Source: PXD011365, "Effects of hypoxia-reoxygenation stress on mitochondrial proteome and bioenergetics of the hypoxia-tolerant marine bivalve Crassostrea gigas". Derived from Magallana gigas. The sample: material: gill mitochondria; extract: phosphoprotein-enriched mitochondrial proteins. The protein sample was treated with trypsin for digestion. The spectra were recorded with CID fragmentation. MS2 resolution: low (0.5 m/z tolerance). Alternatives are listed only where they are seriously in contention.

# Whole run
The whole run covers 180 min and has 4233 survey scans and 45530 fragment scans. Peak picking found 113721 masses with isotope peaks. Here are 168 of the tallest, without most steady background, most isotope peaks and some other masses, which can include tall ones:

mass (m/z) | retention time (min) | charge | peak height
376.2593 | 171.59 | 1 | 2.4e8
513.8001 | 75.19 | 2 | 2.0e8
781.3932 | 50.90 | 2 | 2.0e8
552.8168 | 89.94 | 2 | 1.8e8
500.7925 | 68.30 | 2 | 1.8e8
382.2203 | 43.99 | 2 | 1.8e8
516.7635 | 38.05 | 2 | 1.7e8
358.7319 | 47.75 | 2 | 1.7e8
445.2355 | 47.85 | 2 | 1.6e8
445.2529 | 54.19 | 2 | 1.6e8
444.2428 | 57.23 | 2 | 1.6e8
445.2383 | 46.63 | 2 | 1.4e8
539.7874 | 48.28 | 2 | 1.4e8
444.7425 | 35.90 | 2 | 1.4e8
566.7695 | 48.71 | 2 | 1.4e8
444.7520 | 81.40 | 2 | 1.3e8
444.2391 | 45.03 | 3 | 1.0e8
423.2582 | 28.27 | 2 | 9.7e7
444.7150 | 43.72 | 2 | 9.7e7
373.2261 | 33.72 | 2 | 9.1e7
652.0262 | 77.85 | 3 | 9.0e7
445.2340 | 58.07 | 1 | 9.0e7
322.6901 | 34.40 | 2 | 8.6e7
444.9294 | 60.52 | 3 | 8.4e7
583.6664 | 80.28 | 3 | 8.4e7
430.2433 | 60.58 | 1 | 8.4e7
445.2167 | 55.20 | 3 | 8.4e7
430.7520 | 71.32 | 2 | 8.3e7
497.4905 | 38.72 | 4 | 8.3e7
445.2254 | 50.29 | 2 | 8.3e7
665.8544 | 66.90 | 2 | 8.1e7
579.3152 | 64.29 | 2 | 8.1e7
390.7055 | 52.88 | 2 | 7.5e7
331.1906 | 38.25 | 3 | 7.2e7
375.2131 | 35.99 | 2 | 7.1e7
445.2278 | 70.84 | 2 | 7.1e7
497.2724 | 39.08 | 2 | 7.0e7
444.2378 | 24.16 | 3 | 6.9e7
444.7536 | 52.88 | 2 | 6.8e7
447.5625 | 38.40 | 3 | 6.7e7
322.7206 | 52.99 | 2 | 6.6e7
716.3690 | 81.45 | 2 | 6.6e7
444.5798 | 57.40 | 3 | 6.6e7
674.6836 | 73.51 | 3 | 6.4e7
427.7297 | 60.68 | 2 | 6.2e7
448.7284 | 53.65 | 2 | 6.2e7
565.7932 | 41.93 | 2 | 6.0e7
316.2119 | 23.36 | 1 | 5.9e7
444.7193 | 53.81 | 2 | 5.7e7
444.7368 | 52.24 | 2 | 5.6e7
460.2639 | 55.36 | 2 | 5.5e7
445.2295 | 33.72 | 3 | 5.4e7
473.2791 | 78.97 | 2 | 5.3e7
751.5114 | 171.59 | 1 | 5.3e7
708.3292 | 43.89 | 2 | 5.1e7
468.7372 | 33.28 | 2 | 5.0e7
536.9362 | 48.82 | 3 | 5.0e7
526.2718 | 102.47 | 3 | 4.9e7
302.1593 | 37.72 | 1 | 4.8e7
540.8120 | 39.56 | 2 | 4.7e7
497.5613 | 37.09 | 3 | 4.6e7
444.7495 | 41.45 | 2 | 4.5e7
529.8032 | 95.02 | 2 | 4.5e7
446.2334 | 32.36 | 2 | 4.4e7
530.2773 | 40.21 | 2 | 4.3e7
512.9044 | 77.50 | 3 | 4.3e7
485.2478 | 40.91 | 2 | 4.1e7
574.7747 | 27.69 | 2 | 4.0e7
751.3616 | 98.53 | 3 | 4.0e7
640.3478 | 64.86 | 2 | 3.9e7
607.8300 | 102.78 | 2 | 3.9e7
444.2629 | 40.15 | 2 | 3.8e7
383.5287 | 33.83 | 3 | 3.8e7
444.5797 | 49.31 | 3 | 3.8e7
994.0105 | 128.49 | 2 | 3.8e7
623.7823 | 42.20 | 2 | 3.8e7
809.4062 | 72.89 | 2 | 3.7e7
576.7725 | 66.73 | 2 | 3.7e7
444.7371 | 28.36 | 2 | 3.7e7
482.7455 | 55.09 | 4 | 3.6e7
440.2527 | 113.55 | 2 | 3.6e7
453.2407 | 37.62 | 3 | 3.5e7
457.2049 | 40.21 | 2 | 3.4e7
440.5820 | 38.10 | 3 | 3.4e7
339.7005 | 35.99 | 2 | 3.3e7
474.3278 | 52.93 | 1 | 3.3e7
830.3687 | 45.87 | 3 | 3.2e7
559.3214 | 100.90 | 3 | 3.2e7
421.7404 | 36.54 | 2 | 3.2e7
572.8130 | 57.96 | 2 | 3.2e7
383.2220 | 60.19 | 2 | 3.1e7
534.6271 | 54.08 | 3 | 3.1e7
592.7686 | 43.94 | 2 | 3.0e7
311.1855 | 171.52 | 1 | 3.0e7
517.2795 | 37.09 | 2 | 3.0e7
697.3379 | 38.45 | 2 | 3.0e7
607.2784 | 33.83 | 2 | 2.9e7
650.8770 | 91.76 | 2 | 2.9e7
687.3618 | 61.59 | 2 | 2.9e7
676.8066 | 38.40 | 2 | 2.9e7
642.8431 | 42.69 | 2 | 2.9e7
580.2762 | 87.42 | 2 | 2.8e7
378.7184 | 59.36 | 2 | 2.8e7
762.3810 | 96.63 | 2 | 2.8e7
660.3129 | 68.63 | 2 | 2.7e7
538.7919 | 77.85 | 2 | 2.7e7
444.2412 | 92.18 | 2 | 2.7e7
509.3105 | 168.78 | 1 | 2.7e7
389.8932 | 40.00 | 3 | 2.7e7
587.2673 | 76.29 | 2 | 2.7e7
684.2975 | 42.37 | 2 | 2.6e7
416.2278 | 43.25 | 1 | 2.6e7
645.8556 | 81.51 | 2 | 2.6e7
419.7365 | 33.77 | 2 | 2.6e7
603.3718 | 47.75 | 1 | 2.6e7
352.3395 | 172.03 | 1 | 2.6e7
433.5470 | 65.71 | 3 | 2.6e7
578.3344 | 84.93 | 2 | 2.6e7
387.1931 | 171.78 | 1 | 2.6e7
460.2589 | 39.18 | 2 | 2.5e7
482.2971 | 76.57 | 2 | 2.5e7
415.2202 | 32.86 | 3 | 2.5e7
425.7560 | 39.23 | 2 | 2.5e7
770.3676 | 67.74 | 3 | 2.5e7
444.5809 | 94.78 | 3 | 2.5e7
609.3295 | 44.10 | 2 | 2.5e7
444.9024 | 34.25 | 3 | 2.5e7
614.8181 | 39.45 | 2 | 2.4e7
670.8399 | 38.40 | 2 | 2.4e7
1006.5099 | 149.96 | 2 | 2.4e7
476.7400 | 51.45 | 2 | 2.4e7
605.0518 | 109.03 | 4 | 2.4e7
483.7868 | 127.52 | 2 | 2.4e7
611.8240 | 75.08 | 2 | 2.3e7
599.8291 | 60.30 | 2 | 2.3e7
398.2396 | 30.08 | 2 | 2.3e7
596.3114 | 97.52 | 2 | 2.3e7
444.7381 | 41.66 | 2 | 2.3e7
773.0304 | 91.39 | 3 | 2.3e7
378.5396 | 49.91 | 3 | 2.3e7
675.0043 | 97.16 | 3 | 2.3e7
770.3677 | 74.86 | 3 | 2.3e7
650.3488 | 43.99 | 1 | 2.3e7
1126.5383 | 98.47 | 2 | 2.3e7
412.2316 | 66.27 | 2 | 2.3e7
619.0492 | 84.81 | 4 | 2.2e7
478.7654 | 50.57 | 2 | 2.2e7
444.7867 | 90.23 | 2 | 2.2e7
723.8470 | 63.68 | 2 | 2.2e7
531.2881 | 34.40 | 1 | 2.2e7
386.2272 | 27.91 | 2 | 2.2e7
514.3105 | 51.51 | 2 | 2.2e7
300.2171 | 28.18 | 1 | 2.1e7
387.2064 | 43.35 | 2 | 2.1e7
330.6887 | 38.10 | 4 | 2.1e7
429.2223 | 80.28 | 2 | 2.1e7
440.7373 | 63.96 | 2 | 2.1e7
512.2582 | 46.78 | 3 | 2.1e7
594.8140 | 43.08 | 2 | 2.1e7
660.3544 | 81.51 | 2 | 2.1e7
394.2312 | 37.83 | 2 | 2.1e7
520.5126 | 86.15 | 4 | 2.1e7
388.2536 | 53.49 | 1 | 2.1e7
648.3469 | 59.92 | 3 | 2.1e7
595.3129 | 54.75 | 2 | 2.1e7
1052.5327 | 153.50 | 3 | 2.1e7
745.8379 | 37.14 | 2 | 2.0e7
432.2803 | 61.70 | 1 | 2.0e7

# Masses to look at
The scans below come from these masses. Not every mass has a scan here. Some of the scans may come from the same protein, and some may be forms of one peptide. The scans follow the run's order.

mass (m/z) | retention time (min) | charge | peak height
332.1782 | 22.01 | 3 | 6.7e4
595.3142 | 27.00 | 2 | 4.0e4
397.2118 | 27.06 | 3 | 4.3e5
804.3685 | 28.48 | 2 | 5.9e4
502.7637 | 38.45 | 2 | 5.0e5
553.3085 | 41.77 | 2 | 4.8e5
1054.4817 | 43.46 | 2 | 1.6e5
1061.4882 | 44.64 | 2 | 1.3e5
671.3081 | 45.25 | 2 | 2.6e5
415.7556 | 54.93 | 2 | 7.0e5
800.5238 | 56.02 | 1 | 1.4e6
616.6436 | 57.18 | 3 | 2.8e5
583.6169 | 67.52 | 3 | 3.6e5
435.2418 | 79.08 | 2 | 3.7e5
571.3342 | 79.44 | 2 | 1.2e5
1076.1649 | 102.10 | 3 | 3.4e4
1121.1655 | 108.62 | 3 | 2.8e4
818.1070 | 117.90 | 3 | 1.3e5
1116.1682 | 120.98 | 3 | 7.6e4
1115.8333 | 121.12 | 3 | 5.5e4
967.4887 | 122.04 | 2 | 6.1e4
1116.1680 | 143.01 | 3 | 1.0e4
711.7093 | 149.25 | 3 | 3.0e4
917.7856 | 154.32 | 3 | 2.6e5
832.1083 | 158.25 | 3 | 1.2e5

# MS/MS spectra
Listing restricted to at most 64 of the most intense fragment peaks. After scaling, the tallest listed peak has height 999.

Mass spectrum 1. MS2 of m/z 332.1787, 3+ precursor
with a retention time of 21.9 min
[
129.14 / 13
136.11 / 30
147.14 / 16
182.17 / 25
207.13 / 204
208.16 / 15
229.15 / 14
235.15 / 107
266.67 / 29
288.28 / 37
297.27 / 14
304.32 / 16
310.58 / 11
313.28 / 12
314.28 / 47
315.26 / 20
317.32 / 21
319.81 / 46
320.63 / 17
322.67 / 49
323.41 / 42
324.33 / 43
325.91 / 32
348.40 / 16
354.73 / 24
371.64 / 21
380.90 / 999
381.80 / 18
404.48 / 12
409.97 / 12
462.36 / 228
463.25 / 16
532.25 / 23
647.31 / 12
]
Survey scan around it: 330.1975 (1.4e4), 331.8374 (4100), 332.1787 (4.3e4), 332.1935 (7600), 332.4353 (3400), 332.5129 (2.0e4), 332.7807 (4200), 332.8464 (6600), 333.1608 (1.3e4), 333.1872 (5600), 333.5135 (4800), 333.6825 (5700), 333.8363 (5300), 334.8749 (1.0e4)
Labelled peaks: 532.25 y5, 266.67 y5^2, 324.33 y6^2, 380.90 y7^2, 462.36 y8^2, 235.15 b2, 207.13 a2, 136.11 Y immonium
Assignment: AYLDADKAK
Certainty: very likely, 85%
Close rivals: -

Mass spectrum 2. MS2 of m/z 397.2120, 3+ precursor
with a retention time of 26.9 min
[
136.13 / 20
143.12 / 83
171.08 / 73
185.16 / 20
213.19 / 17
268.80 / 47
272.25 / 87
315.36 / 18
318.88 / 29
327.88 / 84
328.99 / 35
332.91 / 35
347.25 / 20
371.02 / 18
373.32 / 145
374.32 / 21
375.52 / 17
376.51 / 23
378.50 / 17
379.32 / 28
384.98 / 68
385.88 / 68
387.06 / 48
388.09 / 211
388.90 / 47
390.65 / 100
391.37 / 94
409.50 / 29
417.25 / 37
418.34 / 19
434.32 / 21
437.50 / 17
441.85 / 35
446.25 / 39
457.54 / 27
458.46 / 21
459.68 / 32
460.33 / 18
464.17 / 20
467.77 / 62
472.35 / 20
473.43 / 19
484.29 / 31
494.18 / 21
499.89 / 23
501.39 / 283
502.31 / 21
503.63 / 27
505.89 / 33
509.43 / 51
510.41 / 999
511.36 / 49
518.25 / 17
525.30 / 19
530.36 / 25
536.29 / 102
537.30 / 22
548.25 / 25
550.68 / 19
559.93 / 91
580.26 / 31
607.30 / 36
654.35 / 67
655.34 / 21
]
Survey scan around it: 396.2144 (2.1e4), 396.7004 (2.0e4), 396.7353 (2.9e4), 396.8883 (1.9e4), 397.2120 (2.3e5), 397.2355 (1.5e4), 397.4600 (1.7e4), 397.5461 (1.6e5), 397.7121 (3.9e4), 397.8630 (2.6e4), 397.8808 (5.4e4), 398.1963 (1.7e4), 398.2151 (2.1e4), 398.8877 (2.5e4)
Labelled peaks: 272.25 y2, 373.32 y3, 536.29 y4, 446.25 y7^2, 510.41 y8^2, 559.93 y9^2, 171.08 b2, 525.30 b5, 654.35 b6, 327.88 b6^2, 501.39 y8-H2O^2, 143.12 a2, 391.37 parent-H2O^3, 136.13 Y immonium, 374.32 y3 M+1, 537.30 y4 M+1, 655.34 b6 M+1
Assignment: AVKPEEYTPR
Certainty: near certain, 99%
Close rivals: -
Protein: Actin-modulator (A0A8W8LLG6, Magallana gigas)

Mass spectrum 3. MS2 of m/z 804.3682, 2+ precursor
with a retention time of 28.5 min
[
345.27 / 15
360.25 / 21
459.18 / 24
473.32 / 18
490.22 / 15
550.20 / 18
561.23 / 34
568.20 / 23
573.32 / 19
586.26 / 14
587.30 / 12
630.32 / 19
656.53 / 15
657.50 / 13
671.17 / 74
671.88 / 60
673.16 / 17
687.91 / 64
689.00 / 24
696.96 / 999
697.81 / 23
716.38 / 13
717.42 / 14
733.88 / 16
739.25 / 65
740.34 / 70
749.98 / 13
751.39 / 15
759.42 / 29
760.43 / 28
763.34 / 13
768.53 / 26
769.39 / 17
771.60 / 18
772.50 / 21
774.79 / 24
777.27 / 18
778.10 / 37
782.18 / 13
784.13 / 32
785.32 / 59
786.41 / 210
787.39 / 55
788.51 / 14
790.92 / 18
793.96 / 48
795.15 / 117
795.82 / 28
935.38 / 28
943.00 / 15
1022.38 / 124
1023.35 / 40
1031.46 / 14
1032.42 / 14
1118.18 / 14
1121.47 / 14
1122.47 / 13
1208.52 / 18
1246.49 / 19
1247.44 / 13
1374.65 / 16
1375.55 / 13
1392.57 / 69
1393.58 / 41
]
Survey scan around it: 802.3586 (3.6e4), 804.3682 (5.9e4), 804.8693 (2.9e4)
Labelled peaks: 561.23 y5, 935.38 y8, 1022.38 y9, 1392.57 y13, 696.96 y13^2, 568.20 b6-H2O, 785.32 b8-NH3, 795.15 parent-H2O^2, 1023.35 y9 M+1, 1393.58 y13 M+1
Assignment: SQPSSVSENMAQQSK
Certainty: near certain, 99%
Close rivals: -
Protein: A kinase anchor protein 1, mitochondrial (CGI_10015288, K1Q9L2, Magallana gigas)

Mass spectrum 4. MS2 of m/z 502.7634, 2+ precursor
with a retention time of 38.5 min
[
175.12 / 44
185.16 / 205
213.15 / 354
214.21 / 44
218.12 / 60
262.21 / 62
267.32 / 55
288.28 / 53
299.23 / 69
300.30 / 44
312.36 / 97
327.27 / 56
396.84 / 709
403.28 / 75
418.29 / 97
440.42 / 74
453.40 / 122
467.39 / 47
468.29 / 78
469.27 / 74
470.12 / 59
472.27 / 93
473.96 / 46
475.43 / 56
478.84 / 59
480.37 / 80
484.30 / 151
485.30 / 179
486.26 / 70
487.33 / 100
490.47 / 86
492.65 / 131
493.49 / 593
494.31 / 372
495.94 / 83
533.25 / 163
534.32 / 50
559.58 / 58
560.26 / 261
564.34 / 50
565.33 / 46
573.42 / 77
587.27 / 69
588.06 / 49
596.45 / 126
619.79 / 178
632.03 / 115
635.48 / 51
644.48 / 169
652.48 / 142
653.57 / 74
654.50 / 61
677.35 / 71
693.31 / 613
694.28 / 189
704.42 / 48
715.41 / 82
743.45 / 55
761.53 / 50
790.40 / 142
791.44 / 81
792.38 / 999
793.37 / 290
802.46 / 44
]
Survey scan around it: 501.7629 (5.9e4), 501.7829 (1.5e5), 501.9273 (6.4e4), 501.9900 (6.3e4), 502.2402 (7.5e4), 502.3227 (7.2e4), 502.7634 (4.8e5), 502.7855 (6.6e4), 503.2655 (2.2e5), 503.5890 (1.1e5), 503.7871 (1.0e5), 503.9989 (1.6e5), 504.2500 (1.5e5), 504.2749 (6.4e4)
Labelled peaks: 175.12 y1, 262.21 y2, 418.29 y4, 533.25 y5, 693.31 y6, 792.38 y7, 396.84 y7^2, 453.40 y8^2, 213.15 b2, 312.36 b3, 472.27 b4, 587.27 b5, 743.45 b7, 185.16 a2, 715.41 a7, 802.46 a8, 493.49 parent-H2O^2, 534.32 y5 M+1, 694.28 y6 M+1, 793.37 y7 M+1
Assignment: VLVC(+57.02)N(+0.98)GVSR
Certainty: near certain, 99%
Close rivals: -
Protein: Receptor protein-tyrosine kinase (A0A8W8M852, Magallana gigas)

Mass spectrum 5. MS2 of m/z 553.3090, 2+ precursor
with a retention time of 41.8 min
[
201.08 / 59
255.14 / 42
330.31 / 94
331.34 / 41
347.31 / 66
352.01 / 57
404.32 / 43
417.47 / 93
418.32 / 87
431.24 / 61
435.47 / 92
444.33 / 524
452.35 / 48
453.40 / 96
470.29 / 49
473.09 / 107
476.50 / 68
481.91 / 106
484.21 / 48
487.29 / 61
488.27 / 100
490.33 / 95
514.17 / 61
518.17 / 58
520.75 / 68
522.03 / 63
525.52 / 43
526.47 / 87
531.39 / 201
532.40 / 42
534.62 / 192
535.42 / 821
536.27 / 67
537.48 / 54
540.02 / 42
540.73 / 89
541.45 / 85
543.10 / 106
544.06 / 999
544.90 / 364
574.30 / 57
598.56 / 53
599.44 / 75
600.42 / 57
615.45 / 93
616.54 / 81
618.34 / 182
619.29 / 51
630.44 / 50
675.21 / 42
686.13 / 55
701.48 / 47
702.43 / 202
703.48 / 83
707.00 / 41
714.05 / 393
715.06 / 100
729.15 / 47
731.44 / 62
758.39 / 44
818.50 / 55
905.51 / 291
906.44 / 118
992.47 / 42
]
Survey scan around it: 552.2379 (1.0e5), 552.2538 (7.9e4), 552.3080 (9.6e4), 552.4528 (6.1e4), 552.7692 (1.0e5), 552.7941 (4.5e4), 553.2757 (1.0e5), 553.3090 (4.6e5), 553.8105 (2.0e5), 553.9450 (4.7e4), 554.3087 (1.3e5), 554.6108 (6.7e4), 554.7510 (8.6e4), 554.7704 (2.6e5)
Labelled peaks: 490.33 y4, 618.34 y5, 731.44 y6, 818.50 y7, 905.51 y8, 453.40 y8^2, 992.47 y9, 201.08 b2, 488.27 b5, 444.33 y8-H2O^2, 470.29 b5-H2O, 599.44 b6-NH3, 347.31 a4, 544.06 parent-H2O^2, 619.29 y5 M+1, 906.44 y8 M+1
Assignment: LSSSIQTIEK
Certainty: near certain, 99%
Close rivals: -
Protein: ERO1-like protein beta (CGI_10009433, K1QN22, Magallana gigas)

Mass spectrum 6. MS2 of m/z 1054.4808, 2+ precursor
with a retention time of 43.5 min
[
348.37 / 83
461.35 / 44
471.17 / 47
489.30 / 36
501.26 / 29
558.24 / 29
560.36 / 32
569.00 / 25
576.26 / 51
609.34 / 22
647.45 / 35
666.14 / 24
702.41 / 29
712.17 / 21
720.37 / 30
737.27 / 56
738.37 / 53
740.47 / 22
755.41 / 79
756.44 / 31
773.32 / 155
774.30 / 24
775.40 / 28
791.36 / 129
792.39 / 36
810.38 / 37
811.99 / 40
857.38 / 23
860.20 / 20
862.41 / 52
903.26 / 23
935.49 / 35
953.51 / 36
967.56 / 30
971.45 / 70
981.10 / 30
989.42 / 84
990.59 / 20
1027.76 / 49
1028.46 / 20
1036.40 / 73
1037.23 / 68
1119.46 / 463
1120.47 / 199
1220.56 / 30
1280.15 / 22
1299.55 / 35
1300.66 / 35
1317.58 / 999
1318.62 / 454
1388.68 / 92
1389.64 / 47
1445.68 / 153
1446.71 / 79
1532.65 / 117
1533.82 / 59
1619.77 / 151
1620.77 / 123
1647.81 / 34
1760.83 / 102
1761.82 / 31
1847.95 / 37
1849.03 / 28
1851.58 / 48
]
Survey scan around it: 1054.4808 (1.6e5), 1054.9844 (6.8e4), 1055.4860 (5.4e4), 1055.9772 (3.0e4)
Labelled peaks: 348.37 y4, 461.35 y5, 647.45 y7, 775.40 y8, 862.41 y9, 1119.46 y11, 560.36 y11^2, 1220.56 y12, 1317.58 y13, 1388.68 y14, 1445.68 y15, 1619.77 y17, 810.38 y17^2, 967.56 y20^2, 489.30 b5, 720.37 b8, 791.36 b9, 989.42 b11, 1647.81 b17, 1760.83 b18, 1299.55 y13-H2O, 471.17 b5-H2O, 702.41 b8-H2O, 773.32 b9-H2O, 971.45 b11-H2O, 1532.65 y16 or b16, 792.39 b9 M+1, 990.59 b11 M+1, 1120.47 y11 M+1, 1318.62 y13 M+1, 1389.64 y14 M+1, 1446.71 y15 M+1, 1620.77 y17 M+1, 1761.82 b18 M+1
Assignment: SSQSVSSGAPTPC(+57.02)SQADISGGK
Certainty: near certain, 99%
Close rivals: -
Protein: A kinase anchor protein 1, mitochondrial (CGI_10015288, K1Q9L2, Magallana gigas)

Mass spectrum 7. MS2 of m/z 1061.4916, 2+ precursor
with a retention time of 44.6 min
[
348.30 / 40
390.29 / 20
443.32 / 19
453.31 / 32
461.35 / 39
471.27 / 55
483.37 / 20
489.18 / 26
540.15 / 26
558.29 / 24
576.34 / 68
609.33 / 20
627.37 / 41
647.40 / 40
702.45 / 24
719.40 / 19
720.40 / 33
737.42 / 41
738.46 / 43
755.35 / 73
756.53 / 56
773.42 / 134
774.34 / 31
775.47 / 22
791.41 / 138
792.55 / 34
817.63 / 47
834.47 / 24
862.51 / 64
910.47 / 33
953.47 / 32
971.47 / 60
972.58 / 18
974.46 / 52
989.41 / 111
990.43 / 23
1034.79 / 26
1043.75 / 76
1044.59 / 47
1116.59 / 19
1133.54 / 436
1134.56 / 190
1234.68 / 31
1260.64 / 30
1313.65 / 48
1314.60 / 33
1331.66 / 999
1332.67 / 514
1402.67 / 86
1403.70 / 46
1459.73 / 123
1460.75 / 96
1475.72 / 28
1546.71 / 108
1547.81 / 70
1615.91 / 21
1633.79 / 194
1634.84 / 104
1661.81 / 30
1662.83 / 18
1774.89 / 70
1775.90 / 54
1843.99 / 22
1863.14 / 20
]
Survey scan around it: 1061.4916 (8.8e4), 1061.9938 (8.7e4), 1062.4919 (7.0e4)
Relative to scan 6, this peptide measures about 14.02 Da heavier. Recurring here: that scan's b8, b9, b11, y4, y5, y7, y8 and y9. Shifted by that mass: that scan's b17 to 1661.81, b18 to 1774.89, y11 to 1133.54, y12 to 1234.68, y13 to 1331.66.
Labelled peaks: 348.30 y4, 461.35 y5, 647.40 y7, 775.47 y8, 862.51 y9, 1133.54 y11, 1234.68 y12, 1331.66 y13, 1402.67 y14, 1459.73 y15, 1633.79 y17, 817.63 y17^2, 910.47 y19^2, 974.46 y20^2, 390.29 b4, 489.18 b5, 720.40 b8, 791.41 b9, 989.41 b11, 1260.64 b13, 1475.72 b15, 1661.81 b17, 1774.89 b18, 443.32 y5-H2O, 1116.59 y11-NH3, 1313.65 y13-H2O, 1615.91 y17-H2O, 471.27 b5-H2O, 773.42 b9-H2O, 971.47 b11-H2O, 1843.99 b19-H2O, 1546.71 y16 or b16, 792.55 b9 M+1, 990.43 b11 M+1, 1134.56 y11 M+1, 1332.67 y13 M+1, 1403.70 y14 M+1, 1460.75 y15 M+1, 1634.84 y17 M+1, 1662.83 b17 M+1, 1775.90 b18 M+1
Assignment: SSQSVSSGAPTPC(+71.04)SQADISGGK
Certainty: likely, 75%
Close rivals: -
Protein: A kinase anchor protein 1, mitochondrial (CGI_10015288, K1Q9L2, Magallana gigas), if the peptide is right

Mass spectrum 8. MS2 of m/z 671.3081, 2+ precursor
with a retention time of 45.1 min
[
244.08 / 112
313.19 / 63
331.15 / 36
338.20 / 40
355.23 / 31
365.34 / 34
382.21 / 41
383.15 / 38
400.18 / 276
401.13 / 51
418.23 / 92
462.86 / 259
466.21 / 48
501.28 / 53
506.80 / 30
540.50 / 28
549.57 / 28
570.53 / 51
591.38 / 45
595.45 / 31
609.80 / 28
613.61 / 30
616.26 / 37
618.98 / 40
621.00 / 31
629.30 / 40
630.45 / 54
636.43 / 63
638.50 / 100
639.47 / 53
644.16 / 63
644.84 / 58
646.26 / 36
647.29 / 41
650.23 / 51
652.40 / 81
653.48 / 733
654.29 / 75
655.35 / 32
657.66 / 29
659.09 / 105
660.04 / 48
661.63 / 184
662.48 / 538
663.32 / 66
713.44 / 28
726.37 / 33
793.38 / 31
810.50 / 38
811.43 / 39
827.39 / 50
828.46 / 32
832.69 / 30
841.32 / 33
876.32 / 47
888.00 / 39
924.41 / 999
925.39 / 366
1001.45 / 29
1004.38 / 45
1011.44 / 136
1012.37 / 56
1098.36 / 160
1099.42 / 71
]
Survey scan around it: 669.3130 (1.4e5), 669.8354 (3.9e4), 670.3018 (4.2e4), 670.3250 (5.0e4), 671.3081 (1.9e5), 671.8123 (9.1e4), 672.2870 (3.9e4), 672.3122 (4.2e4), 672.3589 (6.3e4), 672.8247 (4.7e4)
Labelled peaks: 338.20 y2, 466.21 y3, 629.30 y4, 827.39 y6, 924.41 y7, 462.86 y7^2, 1011.44 y8, 1098.36 y9, 244.08 b2, 331.15 b3, 418.23 b4, 876.32 b8, 1004.38 b9, 400.18 b4-H2O, 662.48 parent-H2O^2, 828.46 y6 M+1, 925.39 y7 M+1, 1012.37 y8 M+1, 1099.42 y9 M+1
Assignment: DQSSPPTYQYR
Certainty: near certain, 99%
Close rivals: -
Protein: a variant or close relative of Receptor protein-tyrosine kinase (A0A8W8M852, Magallana gigas)

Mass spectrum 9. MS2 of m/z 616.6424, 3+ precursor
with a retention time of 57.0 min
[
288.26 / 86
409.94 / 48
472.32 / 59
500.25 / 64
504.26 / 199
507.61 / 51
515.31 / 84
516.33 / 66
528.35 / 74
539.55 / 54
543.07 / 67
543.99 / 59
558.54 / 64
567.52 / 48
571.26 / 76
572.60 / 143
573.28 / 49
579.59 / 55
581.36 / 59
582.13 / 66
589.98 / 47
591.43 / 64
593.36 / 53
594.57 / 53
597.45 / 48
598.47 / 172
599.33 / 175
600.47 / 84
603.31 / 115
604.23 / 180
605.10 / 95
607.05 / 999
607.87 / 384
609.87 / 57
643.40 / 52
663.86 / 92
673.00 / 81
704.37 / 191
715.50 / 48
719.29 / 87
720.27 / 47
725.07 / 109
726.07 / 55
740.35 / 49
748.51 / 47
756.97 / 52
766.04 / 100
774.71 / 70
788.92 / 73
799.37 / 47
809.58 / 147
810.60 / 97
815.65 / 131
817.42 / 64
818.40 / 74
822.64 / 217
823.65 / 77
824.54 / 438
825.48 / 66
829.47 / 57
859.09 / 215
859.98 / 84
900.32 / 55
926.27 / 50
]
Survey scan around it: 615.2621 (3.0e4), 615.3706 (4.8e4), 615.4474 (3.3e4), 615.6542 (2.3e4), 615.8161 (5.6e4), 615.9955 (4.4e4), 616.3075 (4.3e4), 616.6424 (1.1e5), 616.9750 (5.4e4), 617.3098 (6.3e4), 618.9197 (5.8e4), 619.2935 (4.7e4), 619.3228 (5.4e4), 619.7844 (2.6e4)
Labelled peaks: 504.26 y4, 603.31 y5, 704.37 y6, 817.42 y7, 725.07 y12^2, 788.92 y14^2, 824.54 y15^2, 528.35 b6, 673.00 b13^2, 815.65 y15-H2O^2, 663.86 b13-H2O^2
Assignment: AEAGAKPYDQLTVEEAR
Certainty: near certain, 99%
Close rivals: -
Protein: Alpha/beta hydrolase fold-3 domain-containing protein (A0A8W8I4E8, Magallana gigas)

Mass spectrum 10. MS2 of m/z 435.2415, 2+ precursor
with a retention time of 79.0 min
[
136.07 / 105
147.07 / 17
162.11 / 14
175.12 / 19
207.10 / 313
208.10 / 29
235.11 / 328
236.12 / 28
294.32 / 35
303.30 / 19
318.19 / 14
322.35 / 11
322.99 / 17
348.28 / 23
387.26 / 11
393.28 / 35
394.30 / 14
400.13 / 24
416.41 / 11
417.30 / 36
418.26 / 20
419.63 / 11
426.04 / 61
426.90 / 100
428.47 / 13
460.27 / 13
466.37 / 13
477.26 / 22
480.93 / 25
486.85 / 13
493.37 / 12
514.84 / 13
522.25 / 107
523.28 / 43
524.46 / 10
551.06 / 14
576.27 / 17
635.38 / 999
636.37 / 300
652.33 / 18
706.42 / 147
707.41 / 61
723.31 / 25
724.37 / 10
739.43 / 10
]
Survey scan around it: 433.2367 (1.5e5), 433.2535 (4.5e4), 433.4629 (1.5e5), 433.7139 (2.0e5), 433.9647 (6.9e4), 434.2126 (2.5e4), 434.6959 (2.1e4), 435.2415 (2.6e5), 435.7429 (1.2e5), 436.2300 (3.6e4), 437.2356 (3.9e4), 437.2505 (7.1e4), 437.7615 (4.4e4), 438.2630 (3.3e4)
Labelled peaks: 294.32 y2, 393.28 y3, 522.25 y4, 635.38 y5, 706.42 y6, 235.11 b2, 348.28 b3, 477.26 b4, 723.31 b6, 207.10 a2, 523.28 y4 M+1, 636.37 y5 M+1, 707.41 y6 M+1, 724.37 b6 M+1
Assignment: YALEVFK
Certainty: near certain, 99%
Close rivals: -
Protein: Receptor protein-tyrosine kinase (A0A8W8M852, Magallana gigas)

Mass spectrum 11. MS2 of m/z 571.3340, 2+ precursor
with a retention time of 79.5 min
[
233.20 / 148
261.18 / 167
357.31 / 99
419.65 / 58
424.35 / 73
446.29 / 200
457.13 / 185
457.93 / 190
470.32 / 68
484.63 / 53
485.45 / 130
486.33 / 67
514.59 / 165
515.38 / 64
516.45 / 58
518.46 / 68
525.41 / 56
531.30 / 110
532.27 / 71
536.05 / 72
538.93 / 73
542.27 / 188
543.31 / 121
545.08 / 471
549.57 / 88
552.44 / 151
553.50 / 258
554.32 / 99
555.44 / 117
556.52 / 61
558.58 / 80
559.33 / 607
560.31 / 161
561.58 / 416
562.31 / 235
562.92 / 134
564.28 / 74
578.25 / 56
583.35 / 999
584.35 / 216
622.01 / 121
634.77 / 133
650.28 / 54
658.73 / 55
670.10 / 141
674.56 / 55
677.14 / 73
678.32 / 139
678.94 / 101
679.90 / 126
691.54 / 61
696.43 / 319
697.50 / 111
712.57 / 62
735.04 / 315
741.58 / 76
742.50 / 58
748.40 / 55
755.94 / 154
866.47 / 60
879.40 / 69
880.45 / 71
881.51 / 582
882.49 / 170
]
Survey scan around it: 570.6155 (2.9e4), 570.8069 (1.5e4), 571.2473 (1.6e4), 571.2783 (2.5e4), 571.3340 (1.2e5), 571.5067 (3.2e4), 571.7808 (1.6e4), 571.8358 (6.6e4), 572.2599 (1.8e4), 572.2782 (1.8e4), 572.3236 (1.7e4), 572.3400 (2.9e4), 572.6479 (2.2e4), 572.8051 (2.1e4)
Labelled peaks: 486.33 y4, 583.35 y5, 696.43 y6, 881.51 y8, 261.18 b2, 446.29 b4, 559.33 b5, 866.47 b8, 542.27 b5-NH3, 233.20 a2, 531.30 a5, 562.31 parent-H2O^2, 560.31 b5 M+1, 584.35 y5 M+1, 697.50 y6 M+1, 882.49 y8 M+1
Assignment: IFGQIPPIEK
Certainty: near certain, 99%
Close rivals: -
Protein: Dynein axonemal light chain 1 (A0A8W8I203, Magallana gigas)

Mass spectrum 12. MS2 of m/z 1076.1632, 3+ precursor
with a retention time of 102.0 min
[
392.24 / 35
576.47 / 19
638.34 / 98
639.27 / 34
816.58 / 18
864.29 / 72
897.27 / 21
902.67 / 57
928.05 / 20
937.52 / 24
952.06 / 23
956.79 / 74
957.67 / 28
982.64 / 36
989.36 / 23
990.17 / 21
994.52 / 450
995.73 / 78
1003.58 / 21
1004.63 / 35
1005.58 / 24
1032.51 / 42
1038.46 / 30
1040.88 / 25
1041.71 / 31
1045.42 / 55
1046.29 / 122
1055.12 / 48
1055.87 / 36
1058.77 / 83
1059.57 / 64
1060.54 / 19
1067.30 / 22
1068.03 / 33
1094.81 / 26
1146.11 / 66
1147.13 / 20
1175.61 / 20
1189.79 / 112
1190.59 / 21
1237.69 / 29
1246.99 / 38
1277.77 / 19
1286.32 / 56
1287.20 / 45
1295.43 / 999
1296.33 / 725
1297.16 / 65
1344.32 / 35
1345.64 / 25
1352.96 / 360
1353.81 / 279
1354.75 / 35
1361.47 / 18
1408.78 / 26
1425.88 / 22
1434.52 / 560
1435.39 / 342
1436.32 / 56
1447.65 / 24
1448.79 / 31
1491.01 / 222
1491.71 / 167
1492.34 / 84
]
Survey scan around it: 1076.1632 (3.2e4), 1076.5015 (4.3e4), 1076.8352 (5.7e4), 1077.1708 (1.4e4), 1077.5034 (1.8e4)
Labelled peaks: 1003.58 y10, 1447.65 y14, 1045.42 y20^2, 1295.43 y25^2, 1352.96 y26^2, 1434.52 y27^2, 1491.01 y28^2, 638.34 b5, 937.52 b8, 1038.46 b9, 994.52 y28^3 or y19^2, 639.27 b5 M+1
Assignment: FVIYDPDSTVTSDDSHPLYATSGNPTANNK
Certainty: very likely, 90%
Close rivals: -
Protein: Receptor protein-tyrosine kinase (A0A8W8M852, Magallana gigas)

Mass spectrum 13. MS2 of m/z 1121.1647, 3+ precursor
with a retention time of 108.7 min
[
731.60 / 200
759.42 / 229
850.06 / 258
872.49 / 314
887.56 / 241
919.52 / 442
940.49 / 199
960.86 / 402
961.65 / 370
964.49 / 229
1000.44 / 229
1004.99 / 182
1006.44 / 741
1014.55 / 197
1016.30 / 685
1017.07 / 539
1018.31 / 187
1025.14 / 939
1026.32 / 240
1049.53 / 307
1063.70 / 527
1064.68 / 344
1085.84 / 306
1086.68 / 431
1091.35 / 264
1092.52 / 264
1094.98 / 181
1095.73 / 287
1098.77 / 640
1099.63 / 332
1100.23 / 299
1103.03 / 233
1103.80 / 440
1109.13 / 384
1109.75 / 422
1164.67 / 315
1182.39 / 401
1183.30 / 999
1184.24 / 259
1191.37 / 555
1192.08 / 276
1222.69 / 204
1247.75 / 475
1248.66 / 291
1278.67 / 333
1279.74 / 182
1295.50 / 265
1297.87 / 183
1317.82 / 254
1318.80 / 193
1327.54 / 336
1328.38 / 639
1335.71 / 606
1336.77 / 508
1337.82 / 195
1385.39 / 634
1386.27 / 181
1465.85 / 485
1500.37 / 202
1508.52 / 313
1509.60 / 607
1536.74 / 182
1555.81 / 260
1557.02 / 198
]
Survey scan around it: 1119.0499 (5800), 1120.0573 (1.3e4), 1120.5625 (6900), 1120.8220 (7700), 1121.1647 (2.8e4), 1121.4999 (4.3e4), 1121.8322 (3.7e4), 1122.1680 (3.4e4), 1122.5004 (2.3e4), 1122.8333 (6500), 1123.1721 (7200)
Labelled peaks: 731.60 y7, 919.52 y9, 1006.44 y10, 1063.70 y11, 1164.67 y12, 1278.67 y14, 1335.71 y15, 887.56 y19^2, 960.86 y20^2, 1025.14 y21^2, 1098.77 y22^2, 1191.37 y24^2, 1247.75 y25^2, 1327.54 y26^2, 1385.39 y27^2, 1049.53 y30^3, 759.42 y17-H2O^2, 1091.35 b9-H2O, 1295.50 b11-H2O, 1004.99 b17-H2O^2, 1555.81 b30-H2O^2, 1508.52 b29^2 or y29^2, 1064.68 y11 M+1, 1279.74 y14 M+1, 1336.77 y15 M+1
Assignment: ESESC(+57.02)DC(+57.02)LQGFQM(+15.99)THSLGGGTGSGMGTLLISK
Certainty: near certain, 99%
Close rivals: -
Protein: a variant or close relative of Tubulin beta chain (CGI_10012330, K1R7V7, Magallana gigas)

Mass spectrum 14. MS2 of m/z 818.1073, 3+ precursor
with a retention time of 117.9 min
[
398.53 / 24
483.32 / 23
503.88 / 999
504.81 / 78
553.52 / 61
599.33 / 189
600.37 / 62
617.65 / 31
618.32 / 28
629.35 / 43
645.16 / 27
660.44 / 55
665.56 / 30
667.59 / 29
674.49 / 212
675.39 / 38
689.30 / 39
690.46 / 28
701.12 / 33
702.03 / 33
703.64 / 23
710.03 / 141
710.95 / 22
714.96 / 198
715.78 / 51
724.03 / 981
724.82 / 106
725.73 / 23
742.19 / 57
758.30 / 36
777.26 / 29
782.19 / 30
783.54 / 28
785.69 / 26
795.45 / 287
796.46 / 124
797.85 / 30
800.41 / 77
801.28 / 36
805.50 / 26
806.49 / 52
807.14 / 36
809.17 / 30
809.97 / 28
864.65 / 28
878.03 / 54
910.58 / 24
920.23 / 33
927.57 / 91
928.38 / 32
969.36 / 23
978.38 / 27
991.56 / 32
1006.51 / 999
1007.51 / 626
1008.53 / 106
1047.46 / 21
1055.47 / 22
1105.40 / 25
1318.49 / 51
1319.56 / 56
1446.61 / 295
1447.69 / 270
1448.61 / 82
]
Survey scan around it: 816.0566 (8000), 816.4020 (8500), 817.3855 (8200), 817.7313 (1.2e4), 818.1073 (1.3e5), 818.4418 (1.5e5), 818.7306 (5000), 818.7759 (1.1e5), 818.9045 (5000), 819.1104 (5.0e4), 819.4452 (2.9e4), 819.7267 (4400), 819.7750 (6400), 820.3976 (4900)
Labelled peaks: 599.33 y5, 795.45 y7, 1006.51 y9, 503.88 y9^2, 667.59 y12^2, 629.35 b7, 758.30 b8, 674.49 b13^2, 1446.61 b14, 724.03 b14^2, 878.03 b17^2, 927.57 b18^2, 714.96 b14-H2O^2, 600.37 y5 M+1, 796.46 y7 M+1, 1007.51 y9 M+1, 1447.69 b14 M+1
Assignment: GGDGTLKEPYTDLVPNPVPITIR
Certainty: very likely, 90%
Close rivals: -
Protein: a variant or close relative of Receptor protein-tyrosine kinase (A0A8W8M852, Magallana gigas)

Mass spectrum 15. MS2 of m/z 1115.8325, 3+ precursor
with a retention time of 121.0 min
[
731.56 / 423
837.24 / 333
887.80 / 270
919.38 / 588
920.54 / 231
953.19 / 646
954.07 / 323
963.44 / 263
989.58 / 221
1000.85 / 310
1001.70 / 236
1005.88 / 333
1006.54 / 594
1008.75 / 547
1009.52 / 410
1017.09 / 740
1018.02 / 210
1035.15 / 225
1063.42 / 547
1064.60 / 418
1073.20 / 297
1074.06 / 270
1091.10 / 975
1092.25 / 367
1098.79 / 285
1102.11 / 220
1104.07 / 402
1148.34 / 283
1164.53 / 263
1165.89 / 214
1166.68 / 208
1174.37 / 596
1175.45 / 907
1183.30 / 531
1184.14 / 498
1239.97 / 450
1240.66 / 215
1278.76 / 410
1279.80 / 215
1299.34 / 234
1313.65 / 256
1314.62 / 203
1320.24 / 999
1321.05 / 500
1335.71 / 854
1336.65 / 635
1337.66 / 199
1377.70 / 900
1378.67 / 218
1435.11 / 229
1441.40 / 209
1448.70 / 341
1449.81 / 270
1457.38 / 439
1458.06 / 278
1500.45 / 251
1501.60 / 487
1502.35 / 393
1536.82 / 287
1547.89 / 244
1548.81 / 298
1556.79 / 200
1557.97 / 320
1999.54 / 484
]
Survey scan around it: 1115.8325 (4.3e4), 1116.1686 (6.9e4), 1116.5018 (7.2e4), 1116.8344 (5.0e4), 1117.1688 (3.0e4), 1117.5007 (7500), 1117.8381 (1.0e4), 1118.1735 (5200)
Relative to scan 13, the neutral mass is about 16.00 Da lighter. Shared peaks include scan 13's y7, y9, y10, y12, y14, y15 and y19^2. Shifted by that mass, divided by the ion's charge: scan 13's y20^2 to 953.19, y21^2 to 1017.09, y24^2 to 1183.30, y25^2 to 1239.97.
Labelled peaks: 731.56 y7, 919.38 y9, 1006.54 y10, 1164.53 y12, 1278.76 y14, 1335.71 y15, 1448.70 y16, 837.24 y18^2, 887.80 y19^2, 953.19 y20^2, 1017.09 y21^2, 1183.30 y24^2, 1239.97 y25^2, 1457.38 y28^2, 1000.85 y29^3, 1073.20 y31^3, 1313.65 b11, 1441.40 b12, 1005.88 b17^2, 1556.79 b30^2, 989.58 y10-NH3, 963.44 b8-H2O, 1148.34 b10-H2O, 1547.89 b30-H2O^2, 1063.42 y11 or b19^2, 1500.45 b29^2 or y29^2, 920.54 y9 M+1, 1279.80 y14 M+1, 1314.62 b11 M+1, 1449.81 y16 M+1
Assignment: ESESC(+57.02)DC(+57.02)LQGFQMTHSLGGGTGSGMGTLLISK
Certainty: near certain, 99%
Close rivals: -
Protein: a variant or close relative of Tubulin beta chain (CGI_10012330, K1R7V7, Magallana gigas)

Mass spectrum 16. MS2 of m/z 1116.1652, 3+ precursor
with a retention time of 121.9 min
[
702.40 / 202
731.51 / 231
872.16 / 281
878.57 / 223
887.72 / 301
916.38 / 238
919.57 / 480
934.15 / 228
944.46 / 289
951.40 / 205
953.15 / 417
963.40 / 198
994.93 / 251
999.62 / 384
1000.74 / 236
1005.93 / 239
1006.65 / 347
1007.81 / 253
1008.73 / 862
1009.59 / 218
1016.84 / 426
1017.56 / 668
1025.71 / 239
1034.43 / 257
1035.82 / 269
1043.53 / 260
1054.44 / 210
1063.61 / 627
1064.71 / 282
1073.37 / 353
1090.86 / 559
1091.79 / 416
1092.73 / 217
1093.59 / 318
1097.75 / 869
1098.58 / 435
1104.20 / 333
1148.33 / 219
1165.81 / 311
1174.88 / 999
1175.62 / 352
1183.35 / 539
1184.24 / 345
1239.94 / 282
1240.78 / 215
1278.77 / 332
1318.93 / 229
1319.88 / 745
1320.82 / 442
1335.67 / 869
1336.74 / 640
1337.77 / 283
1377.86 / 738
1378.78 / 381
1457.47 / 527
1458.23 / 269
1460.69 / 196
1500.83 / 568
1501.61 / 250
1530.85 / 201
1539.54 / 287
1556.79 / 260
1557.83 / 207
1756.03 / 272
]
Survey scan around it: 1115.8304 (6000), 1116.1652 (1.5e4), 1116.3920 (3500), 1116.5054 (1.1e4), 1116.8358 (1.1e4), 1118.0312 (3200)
Labelled peaks: 731.51 y7, 919.57 y9, 1006.65 y10, 1063.61 y11, 1278.77 y14, 1335.67 y15, 887.72 y19^2, 953.15 y20^2, 1016.84 y21^2, 1090.86 y22^2, 1183.35 y24^2, 1239.94 y25^2, 1319.88 y26^2, 1457.47 y28^2, 1500.83 y29^2, 1005.93 b17^2, 1034.43 b18^2, 878.57 y19-H2O^2, 963.40 b8-H2O, 1148.33 b10-H2O, 1025.71 b18-H2O^2, 1007.81 y10 M+1, 1064.71 y11 M+1
Assignment: ESESC(+57.02)DC(+57.02)LQGFQMTHSLGGGTGSGMGTLLISK at M+1
Certainty: very likely, 90%
Close rivals: -
Protein: a variant or close relative of Tubulin beta chain (CGI_10012330, K1R7V7, Magallana gigas)

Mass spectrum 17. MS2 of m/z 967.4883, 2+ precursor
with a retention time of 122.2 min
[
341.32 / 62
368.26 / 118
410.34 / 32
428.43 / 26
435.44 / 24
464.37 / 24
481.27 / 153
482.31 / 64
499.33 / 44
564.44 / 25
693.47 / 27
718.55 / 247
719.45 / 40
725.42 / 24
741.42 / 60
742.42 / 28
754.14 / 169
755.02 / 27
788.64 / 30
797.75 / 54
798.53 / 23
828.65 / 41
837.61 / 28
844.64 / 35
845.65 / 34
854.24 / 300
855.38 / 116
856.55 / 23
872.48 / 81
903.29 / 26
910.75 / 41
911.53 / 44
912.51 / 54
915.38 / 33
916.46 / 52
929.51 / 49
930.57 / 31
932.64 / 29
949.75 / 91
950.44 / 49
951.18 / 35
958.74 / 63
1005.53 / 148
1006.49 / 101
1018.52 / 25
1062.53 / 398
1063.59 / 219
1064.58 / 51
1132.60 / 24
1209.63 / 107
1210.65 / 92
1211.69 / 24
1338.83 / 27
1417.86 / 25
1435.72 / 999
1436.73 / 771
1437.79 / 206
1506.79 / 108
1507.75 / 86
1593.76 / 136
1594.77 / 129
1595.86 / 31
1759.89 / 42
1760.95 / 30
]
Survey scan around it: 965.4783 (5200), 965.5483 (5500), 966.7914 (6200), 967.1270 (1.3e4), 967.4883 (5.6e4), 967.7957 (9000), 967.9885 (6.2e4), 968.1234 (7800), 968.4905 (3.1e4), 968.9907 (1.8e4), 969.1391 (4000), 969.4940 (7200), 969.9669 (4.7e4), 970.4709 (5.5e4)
Labelled peaks: 435.44 y3, 564.44 y4, 693.47 y5, 1005.53 y8, 1062.53 y9, 1209.63 y10, 1435.72 y12, 718.55 y12^2, 1506.79 y13, 754.14 y13^2, 1593.76 y14, 854.24 y15^2, 341.32 b3, 499.33 b5, 725.42 b7, 872.48 b8, 929.51 b9, 1759.89 b16, 410.34 b4-H2O, 481.27 b5-H2O, 911.53 b9-H2O, 912.51 b9-NH3, 958.74 parent-H2O^2, 930.57 b9 M+1, 1006.49 y8 M+1, 1063.59 y9 M+1, 1210.65 y10 M+1, 1436.73 y12 M+1, 1507.75 y13 M+1, 1594.77 y14 M+1, 1760.95 b16 M+1
Assignment: NLLSAPEFGPNTEEFIR
Certainty: near certain, 99%
Close rivals: -
Protein: ERO1-like protein beta (CGI_10009433, K1QN22, Magallana gigas)

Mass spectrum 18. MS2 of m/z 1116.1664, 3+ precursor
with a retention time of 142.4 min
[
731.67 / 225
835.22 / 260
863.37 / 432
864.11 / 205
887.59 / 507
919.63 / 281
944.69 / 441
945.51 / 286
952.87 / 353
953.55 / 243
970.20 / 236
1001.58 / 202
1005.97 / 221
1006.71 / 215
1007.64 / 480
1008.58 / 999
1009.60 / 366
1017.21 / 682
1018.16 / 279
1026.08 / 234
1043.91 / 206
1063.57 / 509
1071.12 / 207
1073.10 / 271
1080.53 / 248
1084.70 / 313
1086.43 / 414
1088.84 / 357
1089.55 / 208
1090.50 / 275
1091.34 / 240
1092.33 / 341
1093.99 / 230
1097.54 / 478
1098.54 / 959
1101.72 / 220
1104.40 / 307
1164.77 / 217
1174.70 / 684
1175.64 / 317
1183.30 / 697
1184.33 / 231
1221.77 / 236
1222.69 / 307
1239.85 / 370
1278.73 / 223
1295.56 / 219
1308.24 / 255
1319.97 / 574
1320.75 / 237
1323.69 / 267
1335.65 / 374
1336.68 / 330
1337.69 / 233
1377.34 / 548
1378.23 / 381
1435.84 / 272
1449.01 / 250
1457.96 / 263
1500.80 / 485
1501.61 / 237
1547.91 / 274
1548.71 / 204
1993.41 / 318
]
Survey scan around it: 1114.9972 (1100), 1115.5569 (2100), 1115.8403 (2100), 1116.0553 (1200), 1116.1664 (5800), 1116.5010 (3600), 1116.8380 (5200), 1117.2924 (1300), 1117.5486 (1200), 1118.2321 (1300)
Labelled peaks: 731.67 y7, 919.63 y9, 1006.71 y10, 1063.57 y11, 1164.77 y12, 1221.77 y13, 1278.73 y14, 1335.65 y15, 887.59 y19^2, 952.87 y20^2, 1017.21 y21^2, 1090.50 y22^2, 1183.30 y24^2, 1239.85 y25^2, 1319.97 y26^2, 1377.34 y27^2, 1500.80 y29^2, 1043.91 y30^3, 1073.10 y31^3, 1005.97 b17^2, 1308.24 b25^2, 1295.56 b11-H2O, 1547.91 b30-H2O^2, 1449.01 y16 or y28-NH3^2
Assignment: ESESC(+57.02)DC(+57.02)LQGFQMTHSLGGGTGSGMGTLLISK at M+1
Certainty: very likely, 90%
Close rivals: -
Protein: a variant or close relative of Tubulin beta chain (CGI_10012330, K1R7V7, Magallana gigas)

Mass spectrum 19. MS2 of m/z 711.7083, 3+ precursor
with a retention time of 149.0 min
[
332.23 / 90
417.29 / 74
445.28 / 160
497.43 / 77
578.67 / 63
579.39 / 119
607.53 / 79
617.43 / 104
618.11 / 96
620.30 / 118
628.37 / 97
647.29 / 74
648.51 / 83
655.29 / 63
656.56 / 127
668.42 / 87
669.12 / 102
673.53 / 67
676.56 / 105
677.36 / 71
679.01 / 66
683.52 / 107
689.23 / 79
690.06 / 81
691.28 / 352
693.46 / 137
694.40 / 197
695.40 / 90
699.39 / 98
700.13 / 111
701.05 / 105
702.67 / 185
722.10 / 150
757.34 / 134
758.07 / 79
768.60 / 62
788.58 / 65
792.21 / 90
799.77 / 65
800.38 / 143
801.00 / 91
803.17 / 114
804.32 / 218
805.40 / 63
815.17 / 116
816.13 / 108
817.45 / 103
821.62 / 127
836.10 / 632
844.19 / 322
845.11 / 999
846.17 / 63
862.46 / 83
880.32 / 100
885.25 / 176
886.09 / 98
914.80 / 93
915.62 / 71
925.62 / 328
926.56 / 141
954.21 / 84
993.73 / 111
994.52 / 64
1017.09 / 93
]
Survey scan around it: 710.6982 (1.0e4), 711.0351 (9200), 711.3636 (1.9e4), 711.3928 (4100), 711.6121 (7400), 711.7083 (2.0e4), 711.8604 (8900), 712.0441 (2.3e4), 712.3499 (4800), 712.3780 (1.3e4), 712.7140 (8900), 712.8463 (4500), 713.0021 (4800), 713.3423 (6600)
Labelled peaks: 620.30 y6, 691.28 y7, 804.32 y8, 683.52 y13^2, 845.11 y16^2, 332.23 b3, 445.28 b4, 768.60 b7, 722.10 b13^2, 757.34 b14^2, 815.17 b15^2, 836.10 y16-H2O^2, 656.56 b12-H2O^2, 417.29 a4, 805.40 y8 M+1
Assignment: LAFLPPEPTYSLIADEAGTK
Certainty: very likely, 90%
Close rivals: -
Protein: palmitoyl-protein hydrolase (A0A8W8I4F8, Magallana gigas)

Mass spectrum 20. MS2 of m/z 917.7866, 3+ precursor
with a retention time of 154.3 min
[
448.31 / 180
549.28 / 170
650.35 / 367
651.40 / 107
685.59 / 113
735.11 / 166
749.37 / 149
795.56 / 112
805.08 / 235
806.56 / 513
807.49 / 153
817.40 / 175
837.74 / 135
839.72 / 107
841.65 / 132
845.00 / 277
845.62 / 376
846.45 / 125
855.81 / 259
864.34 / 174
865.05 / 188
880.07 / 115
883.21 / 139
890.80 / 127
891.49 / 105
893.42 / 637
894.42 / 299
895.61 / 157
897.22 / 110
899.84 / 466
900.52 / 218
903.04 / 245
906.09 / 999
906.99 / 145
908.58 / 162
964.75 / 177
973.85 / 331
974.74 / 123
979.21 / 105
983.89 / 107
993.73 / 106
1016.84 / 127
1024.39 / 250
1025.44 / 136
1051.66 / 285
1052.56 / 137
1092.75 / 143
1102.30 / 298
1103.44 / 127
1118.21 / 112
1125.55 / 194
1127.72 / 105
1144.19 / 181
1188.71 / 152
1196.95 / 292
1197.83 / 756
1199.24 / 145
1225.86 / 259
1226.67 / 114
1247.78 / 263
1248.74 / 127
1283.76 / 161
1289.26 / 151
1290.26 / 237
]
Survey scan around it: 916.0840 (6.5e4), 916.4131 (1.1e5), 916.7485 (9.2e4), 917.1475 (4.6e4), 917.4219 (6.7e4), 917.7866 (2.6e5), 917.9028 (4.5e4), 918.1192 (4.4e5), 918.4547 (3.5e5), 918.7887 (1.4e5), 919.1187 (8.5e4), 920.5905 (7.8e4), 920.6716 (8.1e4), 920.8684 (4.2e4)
Labelled peaks: nothing assigned
Assignment: unidentified

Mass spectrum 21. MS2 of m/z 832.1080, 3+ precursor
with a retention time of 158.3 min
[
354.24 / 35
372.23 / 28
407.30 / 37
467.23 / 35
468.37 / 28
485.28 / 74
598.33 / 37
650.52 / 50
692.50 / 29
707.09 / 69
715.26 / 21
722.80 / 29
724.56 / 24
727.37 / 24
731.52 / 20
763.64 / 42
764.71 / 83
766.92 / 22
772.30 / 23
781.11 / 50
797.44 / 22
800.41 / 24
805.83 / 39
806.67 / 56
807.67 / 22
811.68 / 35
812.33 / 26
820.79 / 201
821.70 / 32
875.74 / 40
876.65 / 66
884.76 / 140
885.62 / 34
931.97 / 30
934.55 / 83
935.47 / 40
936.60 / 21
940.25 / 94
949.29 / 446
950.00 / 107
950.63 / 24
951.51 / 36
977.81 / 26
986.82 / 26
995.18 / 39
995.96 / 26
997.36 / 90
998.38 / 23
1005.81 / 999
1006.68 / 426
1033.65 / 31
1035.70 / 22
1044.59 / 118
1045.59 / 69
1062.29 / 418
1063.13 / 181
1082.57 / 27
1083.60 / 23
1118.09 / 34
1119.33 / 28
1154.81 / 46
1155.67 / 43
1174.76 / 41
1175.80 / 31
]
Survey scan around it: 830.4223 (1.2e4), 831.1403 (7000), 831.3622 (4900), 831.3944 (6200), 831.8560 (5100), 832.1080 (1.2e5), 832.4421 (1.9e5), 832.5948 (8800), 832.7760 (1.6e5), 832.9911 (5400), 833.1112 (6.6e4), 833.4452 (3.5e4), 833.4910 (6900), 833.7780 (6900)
Labelled peaks: 407.30 y3, 692.50 y5, 934.55 y7, 1033.65 y8, 650.52 y10^2, 707.09 y11^2, 763.64 y12^2, 820.79 y13^2, 884.76 y14^2, 949.29 y15^2, 1005.81 y16^2, 1062.29 y17^2, 1154.81 y19^2, 372.23 b4, 485.28 b5, 727.37 b7, 1082.57 b10, 731.52 b13^2, 781.11 b14^2, 995.18 b17^2, 1044.59 b18^2, 1174.76 b20^2, 940.25 y15-H2O^2, 467.23 b5-H2O, 951.51 b9-H2O, 935.47 y7 M+1, 1083.60 b10 M+1
Assignment: ADGQILEQNIIHEVQNWVFLK
Certainty: near certain, 99%
Close rivals: -
Protein: a variant or close relative of Receptor protein-tyrosine kinase (A0A8W8M852, Magallana gigas)

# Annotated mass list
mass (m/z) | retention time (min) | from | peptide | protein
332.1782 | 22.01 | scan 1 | AYLDADKAK | -
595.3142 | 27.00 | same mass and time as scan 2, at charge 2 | AVKPEEYTPR | Actin-modulator (A0A8W8LLG6)
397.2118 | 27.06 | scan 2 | AVKPEEYTPR | Actin-modulator (A0A8W8LLG6)
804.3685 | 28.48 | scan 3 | SQPSSVSENMAQQSK | A kinase anchor protein 1, mitochondrial (K1Q9L2)
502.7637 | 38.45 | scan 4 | VLVC(+57.02)N(+0.98)GVSR | Receptor protein-tyrosine kinase (A0A8W8M852)
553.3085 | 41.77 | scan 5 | LSSSIQTIEK | ERO1-like protein beta (K1QN22)
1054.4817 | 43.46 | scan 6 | SSQSVSSGAPTPC(+57.02)SQADISGGK | A kinase anchor protein 1, mitochondrial (K1Q9L2)
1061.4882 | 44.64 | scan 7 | SSQSVSSGAPTPC(+71.04)SQADISGGK (uncertain) | A kinase anchor protein 1, mitochondrial (K1Q9L2), if the peptide is right
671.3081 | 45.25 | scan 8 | DQSSPPTYQYR | a variant or close relative of Receptor protein-tyrosine kinase (A0A8W8M852)
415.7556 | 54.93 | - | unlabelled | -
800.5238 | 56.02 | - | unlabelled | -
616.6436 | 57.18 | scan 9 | AEAGAKPYDQLTVEEAR | Alpha/beta hydrolase fold-3 domain-containing protein (A0A8W8I4E8)
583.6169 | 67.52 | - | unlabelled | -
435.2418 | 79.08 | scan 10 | YALEVFK | Receptor protein-tyrosine kinase (A0A8W8M852)
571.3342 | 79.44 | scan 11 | IFGQIPPIEK | Dynein axonemal light chain 1 (A0A8W8I203)
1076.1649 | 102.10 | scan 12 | FVIYDPDSTVTSDDSHPLYATSGNPTANNK | Receptor protein-tyrosine kinase (A0A8W8M852)
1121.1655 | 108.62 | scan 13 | ESESC(+57.02)DC(+57.02)LQGFQM(+15.99)THSLGGGTGSGMGTLLISK | a variant or close relative of Tubulin beta chain (K1R7V7)
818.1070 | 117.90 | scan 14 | GGDGTLKEPYTDLVPNPVPITIR | a variant or close relative of Receptor protein-tyrosine kinase (A0A8W8M852)
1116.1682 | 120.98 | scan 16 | ESESC(+57.02)DC(+57.02)LQGFQMTHSLGGGTGSGMGTLLISK at M+1 | a variant or close relative of Tubulin beta chain (K1R7V7)
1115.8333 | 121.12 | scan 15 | ESESC(+57.02)DC(+57.02)LQGFQMTHSLGGGTGSGMGTLLISK | a variant or close relative of Tubulin beta chain (K1R7V7)
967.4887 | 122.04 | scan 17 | NLLSAPEFGPNTEEFIR | ERO1-like protein beta (K1QN22)
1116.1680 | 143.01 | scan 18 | ESESC(+57.02)DC(+57.02)LQGFQMTHSLGGGTGSGMGTLLISK at M+1 | a variant or close relative of Tubulin beta chain (K1R7V7)
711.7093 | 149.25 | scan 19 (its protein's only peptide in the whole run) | LAFLPPEPTYSLIADEAGTK | palmitoyl-protein hydrolase (A0A8W8I4F8) (rests on one peptide)
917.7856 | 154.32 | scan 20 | unlabelled | -
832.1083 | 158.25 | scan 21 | ADGQILEQNIIHEVQNWVFLK | a variant or close relative of Receptor protein-tyrosine kinase (A0A8W8M852)

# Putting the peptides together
- Scans 3 and 6: 2 peptides of A kinase anchor protein 1, mitochondrial (CGI_10015288, K1Q9L2, Magallana gigas). These scans cover residues 134-155 and 290-304 of its 744 residues. Scan 7 may belong here too.
- Scans 4, 8, 10, 12, 14 and 21: 6 peptides of Receptor protein-tyrosine kinase (A0A8W8M852, Magallana gigas) or of its close relatives.
- Scans 5 and 17: 2 peptides of ERO1-like protein beta (CGI_10009433, K1QN22, Magallana gigas). These scans cover residues 258-274 and 438-447 of its 453 residues.